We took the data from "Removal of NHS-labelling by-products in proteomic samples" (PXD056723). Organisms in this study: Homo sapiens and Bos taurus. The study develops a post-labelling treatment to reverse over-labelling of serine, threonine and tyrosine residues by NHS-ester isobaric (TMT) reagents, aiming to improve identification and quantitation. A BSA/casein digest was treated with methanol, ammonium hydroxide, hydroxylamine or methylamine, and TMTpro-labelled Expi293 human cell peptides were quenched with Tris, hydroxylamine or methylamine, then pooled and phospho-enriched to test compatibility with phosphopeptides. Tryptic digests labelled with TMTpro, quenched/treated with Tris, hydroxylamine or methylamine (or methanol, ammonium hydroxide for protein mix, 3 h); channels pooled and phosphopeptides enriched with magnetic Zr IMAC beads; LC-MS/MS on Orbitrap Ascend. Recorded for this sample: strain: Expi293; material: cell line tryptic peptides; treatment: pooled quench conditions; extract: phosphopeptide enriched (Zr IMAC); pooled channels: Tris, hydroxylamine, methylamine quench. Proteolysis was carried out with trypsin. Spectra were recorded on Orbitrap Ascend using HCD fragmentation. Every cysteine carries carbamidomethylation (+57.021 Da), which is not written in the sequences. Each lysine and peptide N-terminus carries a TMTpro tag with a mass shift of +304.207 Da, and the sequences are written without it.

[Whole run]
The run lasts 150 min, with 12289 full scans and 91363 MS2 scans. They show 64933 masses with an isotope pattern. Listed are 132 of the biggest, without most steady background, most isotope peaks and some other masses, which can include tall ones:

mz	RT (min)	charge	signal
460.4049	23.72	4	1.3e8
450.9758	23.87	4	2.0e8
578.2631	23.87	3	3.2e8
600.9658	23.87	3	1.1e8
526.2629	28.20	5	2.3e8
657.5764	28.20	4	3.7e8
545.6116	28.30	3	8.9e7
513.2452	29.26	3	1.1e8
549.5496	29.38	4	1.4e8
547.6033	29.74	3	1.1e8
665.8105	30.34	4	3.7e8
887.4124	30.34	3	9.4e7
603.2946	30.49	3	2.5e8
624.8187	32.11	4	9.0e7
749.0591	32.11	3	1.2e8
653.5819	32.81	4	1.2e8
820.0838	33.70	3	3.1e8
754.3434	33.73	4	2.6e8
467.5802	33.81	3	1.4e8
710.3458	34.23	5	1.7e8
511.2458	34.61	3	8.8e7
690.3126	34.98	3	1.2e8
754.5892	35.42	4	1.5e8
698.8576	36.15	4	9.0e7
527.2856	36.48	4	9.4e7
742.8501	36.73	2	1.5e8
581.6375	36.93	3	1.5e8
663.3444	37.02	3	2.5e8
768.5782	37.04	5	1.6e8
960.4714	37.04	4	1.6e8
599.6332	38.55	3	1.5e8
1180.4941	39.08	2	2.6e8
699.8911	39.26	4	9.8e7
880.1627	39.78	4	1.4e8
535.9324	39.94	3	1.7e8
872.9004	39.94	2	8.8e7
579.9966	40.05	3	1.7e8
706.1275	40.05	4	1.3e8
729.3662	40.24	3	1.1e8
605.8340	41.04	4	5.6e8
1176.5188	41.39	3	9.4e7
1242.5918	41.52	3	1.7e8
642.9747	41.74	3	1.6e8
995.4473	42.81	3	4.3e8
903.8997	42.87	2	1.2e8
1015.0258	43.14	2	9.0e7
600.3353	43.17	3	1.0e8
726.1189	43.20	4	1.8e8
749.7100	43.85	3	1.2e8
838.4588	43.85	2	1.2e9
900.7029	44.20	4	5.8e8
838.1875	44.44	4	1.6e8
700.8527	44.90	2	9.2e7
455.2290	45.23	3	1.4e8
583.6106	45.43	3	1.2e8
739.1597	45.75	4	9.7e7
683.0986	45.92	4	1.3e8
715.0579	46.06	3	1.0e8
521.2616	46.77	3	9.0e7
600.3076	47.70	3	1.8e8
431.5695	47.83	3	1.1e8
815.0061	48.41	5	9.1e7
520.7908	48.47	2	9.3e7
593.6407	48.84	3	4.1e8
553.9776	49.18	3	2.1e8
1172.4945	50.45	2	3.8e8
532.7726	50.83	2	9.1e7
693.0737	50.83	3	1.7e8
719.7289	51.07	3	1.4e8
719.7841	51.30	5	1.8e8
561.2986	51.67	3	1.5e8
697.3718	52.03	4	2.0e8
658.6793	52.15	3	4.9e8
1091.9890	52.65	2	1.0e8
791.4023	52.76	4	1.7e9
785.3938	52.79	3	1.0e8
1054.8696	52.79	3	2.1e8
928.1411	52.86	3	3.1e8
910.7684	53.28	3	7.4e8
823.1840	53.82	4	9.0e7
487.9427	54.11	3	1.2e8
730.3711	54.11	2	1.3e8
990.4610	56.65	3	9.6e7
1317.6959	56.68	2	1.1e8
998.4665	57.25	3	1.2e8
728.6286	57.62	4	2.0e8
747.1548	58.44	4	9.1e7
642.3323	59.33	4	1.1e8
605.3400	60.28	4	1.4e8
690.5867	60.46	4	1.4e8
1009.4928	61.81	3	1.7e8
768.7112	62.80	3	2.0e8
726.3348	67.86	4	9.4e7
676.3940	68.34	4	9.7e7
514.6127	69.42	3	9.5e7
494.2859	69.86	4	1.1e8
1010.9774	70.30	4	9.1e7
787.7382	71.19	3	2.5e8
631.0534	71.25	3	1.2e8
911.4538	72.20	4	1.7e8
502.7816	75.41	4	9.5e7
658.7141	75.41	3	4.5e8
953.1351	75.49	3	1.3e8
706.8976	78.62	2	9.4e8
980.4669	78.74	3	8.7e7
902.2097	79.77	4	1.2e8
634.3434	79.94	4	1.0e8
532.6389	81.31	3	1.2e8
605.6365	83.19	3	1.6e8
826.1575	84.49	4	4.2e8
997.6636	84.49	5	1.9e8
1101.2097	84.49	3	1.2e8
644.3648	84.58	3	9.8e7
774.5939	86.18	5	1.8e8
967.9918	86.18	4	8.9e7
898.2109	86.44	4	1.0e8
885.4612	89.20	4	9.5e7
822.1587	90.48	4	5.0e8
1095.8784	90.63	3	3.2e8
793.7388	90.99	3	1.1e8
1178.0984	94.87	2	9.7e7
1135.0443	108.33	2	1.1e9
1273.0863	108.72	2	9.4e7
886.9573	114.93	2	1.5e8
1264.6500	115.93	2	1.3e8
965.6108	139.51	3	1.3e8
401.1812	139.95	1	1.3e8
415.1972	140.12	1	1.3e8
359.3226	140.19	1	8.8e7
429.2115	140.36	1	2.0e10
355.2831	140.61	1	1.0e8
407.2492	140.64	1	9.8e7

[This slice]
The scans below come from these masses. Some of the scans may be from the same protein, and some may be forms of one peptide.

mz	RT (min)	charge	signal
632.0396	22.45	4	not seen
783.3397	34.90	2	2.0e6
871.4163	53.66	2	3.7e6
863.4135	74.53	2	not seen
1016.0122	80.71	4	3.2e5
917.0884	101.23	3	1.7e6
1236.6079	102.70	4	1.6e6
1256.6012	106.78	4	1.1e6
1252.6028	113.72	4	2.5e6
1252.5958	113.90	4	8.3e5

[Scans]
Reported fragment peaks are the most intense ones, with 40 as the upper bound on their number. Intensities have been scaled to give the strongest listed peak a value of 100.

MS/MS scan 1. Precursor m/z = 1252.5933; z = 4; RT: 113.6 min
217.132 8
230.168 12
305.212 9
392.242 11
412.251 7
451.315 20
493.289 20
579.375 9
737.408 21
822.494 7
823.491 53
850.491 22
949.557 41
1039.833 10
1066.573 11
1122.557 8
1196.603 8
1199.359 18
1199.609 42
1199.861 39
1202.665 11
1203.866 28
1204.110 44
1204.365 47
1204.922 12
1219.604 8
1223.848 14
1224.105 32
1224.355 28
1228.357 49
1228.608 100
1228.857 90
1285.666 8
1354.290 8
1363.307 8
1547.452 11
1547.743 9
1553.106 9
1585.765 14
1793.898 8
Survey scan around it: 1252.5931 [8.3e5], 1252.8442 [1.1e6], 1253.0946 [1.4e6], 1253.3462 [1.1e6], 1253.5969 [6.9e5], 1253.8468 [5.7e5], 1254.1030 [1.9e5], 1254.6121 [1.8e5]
Proposed sequence: STPFIVPSS[Phospho]PTEQEGRQDKPMDTSVLS[Phospho]EEGGEPFQK [very weak, 30%] or STPFIVPSS[Phospho]PTEQEGRQDKPMDTS[Phospho]VLSEEGGEPFQK [very weak, 25%] or STPFIVPSS[Phospho]PTEQEGRQDKPMDT[Phospho]SVLSEEGGEPFQK [very weak, 10%] or STPFIVPS[Phospho]SPTEQEGRQDKPMDTSVLS[Phospho]EEGGEPFQK [very weak, 10%] or other [very weak, 25%]
Source protein: TP53-binding protein 1 (TP53BP1, Q12888), if the peptide is right
Peak labels, assuming the first: cleaved tag at 305.212, b_1 at 392.242, y_4 2+ at 412.251, y_1 at 451.315, b_2 at 493.289, y_2 at 579.375, b_4 at 737.408, a_5 at 822.494, y_4 at 823.491, b_5 at 850.491, b_6 at 949.557, y_7 at 1066.573, b_9-H3PO4 at 1202.665, y_14-H3PO4 at 1793.898

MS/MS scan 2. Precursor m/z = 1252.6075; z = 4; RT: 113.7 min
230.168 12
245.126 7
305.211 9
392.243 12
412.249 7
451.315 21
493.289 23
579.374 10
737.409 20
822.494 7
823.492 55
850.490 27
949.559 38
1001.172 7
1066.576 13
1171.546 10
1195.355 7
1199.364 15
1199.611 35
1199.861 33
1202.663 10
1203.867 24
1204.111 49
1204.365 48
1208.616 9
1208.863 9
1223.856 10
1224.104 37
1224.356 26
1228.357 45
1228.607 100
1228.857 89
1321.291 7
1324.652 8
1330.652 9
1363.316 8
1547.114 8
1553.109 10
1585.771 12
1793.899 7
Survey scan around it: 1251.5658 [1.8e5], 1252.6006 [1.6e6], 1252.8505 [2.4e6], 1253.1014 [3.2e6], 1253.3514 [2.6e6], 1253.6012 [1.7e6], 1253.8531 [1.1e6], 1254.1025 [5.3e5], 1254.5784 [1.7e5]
Proposed sequence: STPFIVPSS[Phospho]PTEQEGRQDKPMDTSVLS[Phospho]EEGGEPFQK [very weak, 25%] or STPFIVPSS[Phospho]PTEQEGRQDKPMDTS[Phospho]VLSEEGGEPFQK [very weak, 25%] or STPFIVPSS[Phospho]PTEQEGRQDKPMDT[Phospho]SVLSEEGGEPFQK [very weak, 10%] or STPFIVPS[Phospho]SPTEQEGRQDKPMDTSVLS[Phospho]EEGGEPFQK [very weak, 5%] or other [very weak, 35%]
Source protein: TP53-binding protein 1 (TP53BP1, Q12888), if the peptide is right
Peak labels, assuming the first: int. PF at 245.126, cleaved tag at 305.211, b_1 at 392.243, y_4 2+ at 412.249, y_1 at 451.315, b_2 at 493.289, y_2 at 579.374, b_4 at 737.409, a_5 at 822.494, y_4 at 823.492, b_5 at 850.490, b_6 at 949.559, y_7 at 1066.576, b_9-H3PO4 at 1202.663, y_9 at 1324.652, y_14-H3PO4 at 1793.899

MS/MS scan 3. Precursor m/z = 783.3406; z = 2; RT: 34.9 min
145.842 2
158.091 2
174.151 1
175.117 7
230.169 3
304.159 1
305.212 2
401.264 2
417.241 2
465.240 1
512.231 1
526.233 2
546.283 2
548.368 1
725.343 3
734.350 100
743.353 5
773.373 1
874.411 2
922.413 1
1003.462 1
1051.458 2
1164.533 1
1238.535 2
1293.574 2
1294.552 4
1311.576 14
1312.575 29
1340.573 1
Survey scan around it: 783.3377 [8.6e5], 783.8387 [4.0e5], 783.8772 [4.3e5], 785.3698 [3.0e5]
Proposed sequence: CETSAS[Phospho]ELER [weak, 55%] or CETS[Phospho]ASELER [weak, 40%]
Source protein: Reduced folate transporter (SLC19A1, P41440)
Peak labels, assuming the first: y_1-NH3 at 158.091, y_1 at 175.117, y_2 at 304.159, cleaved tag at 305.212, y_3 at 417.241, b_1 at 465.240, y_4 at 546.283, p-H3PO4 2+ at 734.350, y_7-H3PO4 at 773.373, y_8-H3PO4 at 874.411, b_6-H3PO4 at 922.413, y_9-H3PO4 at 1003.462, b_7-H3PO4 at 1051.458, b_8-H3PO4 at 1164.533, b_9-H3PO4 at 1293.574

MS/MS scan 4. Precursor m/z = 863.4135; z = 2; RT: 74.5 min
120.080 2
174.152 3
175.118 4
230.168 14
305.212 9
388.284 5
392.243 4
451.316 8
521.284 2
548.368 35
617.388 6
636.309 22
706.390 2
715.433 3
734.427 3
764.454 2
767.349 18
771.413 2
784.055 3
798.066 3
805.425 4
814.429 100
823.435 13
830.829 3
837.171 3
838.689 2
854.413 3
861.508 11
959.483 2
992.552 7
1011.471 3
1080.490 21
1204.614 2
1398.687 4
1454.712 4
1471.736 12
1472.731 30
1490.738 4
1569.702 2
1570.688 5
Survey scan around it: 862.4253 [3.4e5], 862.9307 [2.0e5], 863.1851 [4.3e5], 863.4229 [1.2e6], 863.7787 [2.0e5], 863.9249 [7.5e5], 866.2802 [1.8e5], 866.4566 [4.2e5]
Proposed sequence: SEDMPFS[Phospho]PK [very strong, 99%]
Source protein: TP53-binding protein 1 (TP53BP1, Q12888)
Peak labels: Imm-F at 120.080, cleaved tag at 305.212, b_1 at 392.243, y_1 at 451.316, b_2 at 521.284, y_2 at 548.368, y_3-H3PO4 at 617.388, b_3 at 636.309, y_4-H3PO4 at 764.454, b_4 at 767.349, p-H3PO4 2+ at 814.429, p-H2O 2+ at 854.413, y_5-H3PO4 at 861.508, y_5 at 959.483, y_6-H3PO4 at 992.552, b_6 at 1011.471, b_7-H3PO4 at 1080.490

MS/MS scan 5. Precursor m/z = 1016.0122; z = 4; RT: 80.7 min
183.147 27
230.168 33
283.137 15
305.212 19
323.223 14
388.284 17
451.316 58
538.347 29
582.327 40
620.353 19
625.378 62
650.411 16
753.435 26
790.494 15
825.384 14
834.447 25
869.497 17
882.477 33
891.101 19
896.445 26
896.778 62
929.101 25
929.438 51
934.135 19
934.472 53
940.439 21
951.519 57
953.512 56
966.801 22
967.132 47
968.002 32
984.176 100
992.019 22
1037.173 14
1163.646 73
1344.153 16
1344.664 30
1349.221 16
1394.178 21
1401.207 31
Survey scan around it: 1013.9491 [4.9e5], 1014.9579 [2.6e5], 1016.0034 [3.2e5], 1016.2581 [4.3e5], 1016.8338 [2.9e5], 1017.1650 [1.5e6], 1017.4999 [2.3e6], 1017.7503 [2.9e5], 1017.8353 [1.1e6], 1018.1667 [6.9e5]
Proposed sequence: LSDVDANT[Phospho]AIKHEEQSNEDIPIAEQSSK [moderate, 65%] or LSDVDANTAIKHEEQS[Phospho]NEDIPIAEQSSK [very weak, 20%]
Source protein: TP53-binding protein 1 (TP53BP1, Q12888)
Peak labels, assuming the first: cleaved tag at 305.212, y_1 at 451.316, y_2 at 538.347, y_8 2+ at 582.327, b_3 at 620.353, y_3 at 625.378, y_4 at 753.435, b_5 at 834.447, y_5 at 882.477, b_19 3+ at 929.101, b_19 3+ isotope at 929.438, y_6 at 953.512, b_20 3+ at 966.801, b_20 3+ isotope at 967.132, y_8 at 1163.646, b_19-H3PO4 2+ at 1344.153, b_19-H3PO4 2+ isotope at 1344.664

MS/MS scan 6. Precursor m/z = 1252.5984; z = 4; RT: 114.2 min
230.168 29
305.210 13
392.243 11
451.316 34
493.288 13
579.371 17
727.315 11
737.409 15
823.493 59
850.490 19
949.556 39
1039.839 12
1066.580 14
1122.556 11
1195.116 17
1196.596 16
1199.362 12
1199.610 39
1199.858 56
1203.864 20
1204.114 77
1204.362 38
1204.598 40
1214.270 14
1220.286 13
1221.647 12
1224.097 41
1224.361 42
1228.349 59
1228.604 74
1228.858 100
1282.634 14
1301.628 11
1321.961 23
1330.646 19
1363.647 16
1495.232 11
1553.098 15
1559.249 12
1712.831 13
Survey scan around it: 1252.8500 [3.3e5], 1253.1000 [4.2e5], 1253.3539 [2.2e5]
Proposed sequence: STPFIVPS[Phospho]S[Phospho]PTEQEGRQDKPMDTSVLSEEGGEPFQK [weak, 50%] or STPFIVPSS[Phospho]PTEQEGRQDKPMDTSVLS[Phospho]EEGGEPFQK [very weak, 10%] or STPFIVPSS[Phospho]PTEQEGRQDKPMDTS[Phospho]VLSEEGGEPFQK [very weak, 10%] or other [very weak, 30%]
Source protein: TP53-binding protein 1 (TP53BP1, Q12888), if the peptide is right
Peak labels, assuming the first: cleaved tag at 305.210, b_1 at 392.243, y_1 at 451.316, b_2 at 493.288, y_2 at 579.371, b_4 at 737.409, y_4 at 823.493, b_5 at 850.490, b_6 at 949.556, y_7 at 1066.580, b_9-H3PO4 at 1282.634

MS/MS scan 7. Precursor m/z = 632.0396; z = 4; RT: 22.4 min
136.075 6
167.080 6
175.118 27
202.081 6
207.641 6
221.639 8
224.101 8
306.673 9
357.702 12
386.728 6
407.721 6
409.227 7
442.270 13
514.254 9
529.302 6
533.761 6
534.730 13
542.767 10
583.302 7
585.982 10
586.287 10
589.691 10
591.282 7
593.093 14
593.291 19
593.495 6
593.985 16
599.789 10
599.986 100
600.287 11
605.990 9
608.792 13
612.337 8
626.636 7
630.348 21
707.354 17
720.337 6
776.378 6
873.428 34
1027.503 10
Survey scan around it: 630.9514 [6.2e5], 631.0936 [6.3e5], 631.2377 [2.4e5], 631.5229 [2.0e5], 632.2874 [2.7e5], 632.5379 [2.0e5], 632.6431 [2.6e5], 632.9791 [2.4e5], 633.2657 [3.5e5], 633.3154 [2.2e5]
Proposed sequence: HSTPSNSSNPSGPPS[Phospho]PNSPHR [strong, 95%]
Source protein: Serine/threonine-protein kinase MRCK beta (CDC42BPB, Q9Y5S2)
Peak labels: y_1 at 175.118, int. SN at 202.081, b_1 2+ at 221.639, b_3-H2O 2+ at 306.673, b_5 2+ at 407.721, y_3 at 409.227, b_1 at 442.270, y_10-H3PO4 2+ at 514.254, b_2 at 529.302, y_9 2+ at 534.730, b_8-H2O 2+ at 542.767, b_9-H2O 2+ at 599.789, b_9-NH3 2+ at 600.287, b_9 2+ at 608.792, b_3-H2O at 612.337, b_3 at 630.348, y_6 at 707.354, b_12-H2O 2+ at 720.337, y_7-H3PO4 at 776.378, y_8-H3PO4 at 873.428, y_10-H3PO4 at 1027.503

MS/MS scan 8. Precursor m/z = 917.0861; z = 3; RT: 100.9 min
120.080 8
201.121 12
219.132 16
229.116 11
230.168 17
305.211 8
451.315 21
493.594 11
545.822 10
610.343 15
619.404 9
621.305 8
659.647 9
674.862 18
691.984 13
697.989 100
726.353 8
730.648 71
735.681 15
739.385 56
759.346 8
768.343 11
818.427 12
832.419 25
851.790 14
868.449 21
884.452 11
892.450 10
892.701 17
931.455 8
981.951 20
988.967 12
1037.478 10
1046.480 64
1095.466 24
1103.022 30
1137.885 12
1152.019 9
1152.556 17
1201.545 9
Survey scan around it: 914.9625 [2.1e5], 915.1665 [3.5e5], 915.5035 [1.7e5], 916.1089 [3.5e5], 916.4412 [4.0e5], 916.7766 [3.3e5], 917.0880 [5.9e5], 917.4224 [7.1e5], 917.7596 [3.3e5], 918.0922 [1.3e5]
Proposed sequence: SKHEEEEWT[Phospho]DDDLVESL [very strong, 99%]
Source protein: Cyclin-H (CCNH, P51946)
Peak labels: y_2-H2O at 201.121, y_2 at 219.132, int. DL at 229.116, cleaved tag at 305.211, b_4 2+ at 545.822, b_5 2+ at 610.343, b_6 2+ at 674.862, b_7 2+ at 739.385, b_8 2+ at 832.419, b_10-H3PO4 2+ at 931.455, b_11-H3PO4 2+ at 988.967, b_12-H3PO4 2+ at 1046.480, b_12 2+ at 1095.466, b_13-H3PO4 2+ at 1103.022, b_14-H3PO4 2+ at 1152.556, b_14 2+ at 1201.545

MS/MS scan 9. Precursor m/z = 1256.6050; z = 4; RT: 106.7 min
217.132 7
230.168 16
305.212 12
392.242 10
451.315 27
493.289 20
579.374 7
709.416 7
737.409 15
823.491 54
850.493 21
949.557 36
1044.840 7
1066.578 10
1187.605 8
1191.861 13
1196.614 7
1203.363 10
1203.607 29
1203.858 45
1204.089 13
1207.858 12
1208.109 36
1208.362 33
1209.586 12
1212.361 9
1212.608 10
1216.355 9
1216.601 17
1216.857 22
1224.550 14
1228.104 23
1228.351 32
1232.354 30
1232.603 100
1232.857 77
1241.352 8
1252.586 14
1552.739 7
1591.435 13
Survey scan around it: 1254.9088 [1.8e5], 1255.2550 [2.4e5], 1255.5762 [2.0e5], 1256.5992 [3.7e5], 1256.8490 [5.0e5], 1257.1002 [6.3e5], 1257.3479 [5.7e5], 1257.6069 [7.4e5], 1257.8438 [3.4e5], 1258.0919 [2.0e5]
Proposed sequence: STPFIVPSS[Phospho]PTEQEGRQDKPM[Oxidation]DTSVLS[Phospho]EEGGEPFQK [very weak, 20%] or STPFIVPSS[Phospho]PTEQEGRQDKPM[Oxidation]DTS[Phospho]VLSEEGGEPFQK [very weak, 20%] or STPFIVPS[Phospho]S[Phospho]PTEQEGRQDKPM[Oxidation]DTSVLSEEGGEPFQK [very weak, 15%] or STPFIVPSS[Phospho]PTEQEGRQDKPM[Oxidation]DT[Phospho]SVLSEEGGEPFQK [very weak, 5%] or other [weak, 40%]
Source protein: TP53-binding protein 1 (TP53BP1, Q12888), if the peptide is right
Peak labels, assuming the first: cleaved tag at 305.212, b_1 at 392.242, y_1 at 451.315, b_2 at 493.289, y_2 at 579.374, y_3-NH3 at 709.416, b_4 at 737.409, y_4 at 823.491, b_5 at 850.493, b_6 at 949.557, b_22 3+ at 1044.840, y_7 at 1066.578

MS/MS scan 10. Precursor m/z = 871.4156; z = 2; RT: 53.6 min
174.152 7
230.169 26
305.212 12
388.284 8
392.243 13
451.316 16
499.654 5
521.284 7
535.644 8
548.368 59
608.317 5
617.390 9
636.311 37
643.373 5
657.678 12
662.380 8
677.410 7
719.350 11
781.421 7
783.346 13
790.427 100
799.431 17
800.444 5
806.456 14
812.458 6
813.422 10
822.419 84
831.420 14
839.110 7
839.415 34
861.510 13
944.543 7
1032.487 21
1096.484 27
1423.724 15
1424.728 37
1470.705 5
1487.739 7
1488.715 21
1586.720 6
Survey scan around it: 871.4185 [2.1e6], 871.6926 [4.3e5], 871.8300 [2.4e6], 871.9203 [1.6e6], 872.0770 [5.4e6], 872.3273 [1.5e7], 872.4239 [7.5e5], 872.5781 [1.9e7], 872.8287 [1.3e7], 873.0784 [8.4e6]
Compared with scan 4, this peptide measures about 16.00 Da heavier. The peaks in common include that scan's b_1, b_2, b_3, y_1 and y_2. Moved by the same mass: scan 4's b_4 to 783.346.
Proposed sequence: SEDM[Oxidation]PFS[Phospho]PK [very strong, 99%]
Source protein: TP53-binding protein 1 (TP53BP1, Q12888)
Peak labels: cleaved tag at 305.212, b_1 at 392.243, y_1 at 451.316, b_2 at 521.284, y_2 at 548.368, a_3 at 608.317, y_3-H3PO4 at 617.390, b_3 at 636.311, b_4-CH4SO at 719.350, b_4 at 783.346, p-H3PO4 2+ at 822.419, p-CH4SO 2+ at 839.415, y_5-H3PO4 at 861.510, b_7-H3PO4 at 1096.484

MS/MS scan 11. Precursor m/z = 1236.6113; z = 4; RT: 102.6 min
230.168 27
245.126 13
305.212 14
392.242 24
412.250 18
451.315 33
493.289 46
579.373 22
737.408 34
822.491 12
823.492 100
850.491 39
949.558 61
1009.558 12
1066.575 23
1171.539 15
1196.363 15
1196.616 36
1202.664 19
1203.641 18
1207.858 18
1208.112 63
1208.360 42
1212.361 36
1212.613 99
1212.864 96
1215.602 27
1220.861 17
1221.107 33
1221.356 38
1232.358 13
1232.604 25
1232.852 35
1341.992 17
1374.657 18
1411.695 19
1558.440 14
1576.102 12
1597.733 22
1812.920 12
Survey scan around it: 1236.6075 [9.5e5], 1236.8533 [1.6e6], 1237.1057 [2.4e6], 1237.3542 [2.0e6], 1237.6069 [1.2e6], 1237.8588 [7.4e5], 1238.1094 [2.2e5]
Proposed sequence: STPFIVPSS[Phospho]PTEQEGRQDKPM[Oxidation]DTSVLSEEGGEPFQK [weak, 45%] or STPFIVPS[Phospho]SPTEQEGRQDKPM[Oxidation]DTSVLSEEGGEPFQK [very weak, 15%] or STPFIVPSSPTEQEGRQDKPM[Oxidation]DTS[Phospho]VLSEEGGEPFQK [very weak, 15%] or STPFIVPSSPT[Phospho]EQEGRQDKPM[Oxidation]DTSVLSEEGGEPFQK [very weak, 5%] or other [very weak, 20%]
Source protein: TP53-binding protein 1 (TP53BP1, Q12888)
Peak labels, assuming the first: cleaved tag at 305.212, b_1 at 392.242, y_4 2+ at 412.250, y_1 at 451.315, b_2 at 493.289, y_2 at 579.373, b_4 at 737.408, a_5 at 822.491, y_4 at 823.492, b_5 at 850.491, b_6 at 949.558, y_6 at 1009.558, y_7 at 1066.575, b_9-H3PO4 at 1202.664, p-NH3 4+ at 1232.358, p-NH3 4+ isotope at 1232.604, p-NH3 4+ 2nd isotope at 1232.852, y_10 at 1411.695

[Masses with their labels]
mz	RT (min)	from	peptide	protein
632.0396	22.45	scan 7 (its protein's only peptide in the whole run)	HSTPSNSSNPSGPPS[Phospho]PNSPHR	CDC42BPB (rests on one peptide)
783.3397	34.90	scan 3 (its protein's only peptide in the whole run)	CETSAS[Phospho]ELER (site uncertain)	SLC19A1 (rests on one peptide)
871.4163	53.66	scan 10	SEDM[Oxidation]PFS[Phospho]PK	TP53BP1
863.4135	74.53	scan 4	SEDMPFS[Phospho]PK	TP53BP1
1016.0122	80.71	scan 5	LSDVDANT[Phospho]AIKHEEQSNEDIPIAEQSSK (site uncertain)	TP53BP1
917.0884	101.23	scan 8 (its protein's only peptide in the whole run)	SKHEEEEWT[Phospho]DDDLVESL	CCNH (rests on one peptide)
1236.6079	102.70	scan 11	STPFIVPSS[Phospho]PTEQEGRQDKPM[Oxidation]DTSVLSEEGGEPFQK (site uncertain)	TP53BP1
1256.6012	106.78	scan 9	STPFIVPSS[Phospho]PTEQEGRQDKPM[Oxidation]DTSVLS[Phospho]EEGGEPFQK (only a guess)	TP53BP1, if the peptide is right
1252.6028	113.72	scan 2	STPFIVPSS[Phospho]PTEQEGRQDKPMDTSVLS[Phospho]EEGGEPFQK (only a guess)	TP53BP1, if the peptide is right
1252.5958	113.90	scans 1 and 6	STPFIVPS[Phospho]S[Phospho]PTEQEGRQDKPMDTSVLSEEGGEPFQK (only a guess)	TP53BP1, if the peptide is right

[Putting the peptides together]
- Scans 4, 5, 10 and 11: 3 peptides of TP53-binding protein 1 (TP53BP1, Q12888). These scans cover residues 207-234, 259-267 and 372-407 of its 1972 residues. Scans 1, 2, 6 and 9 may belong here too.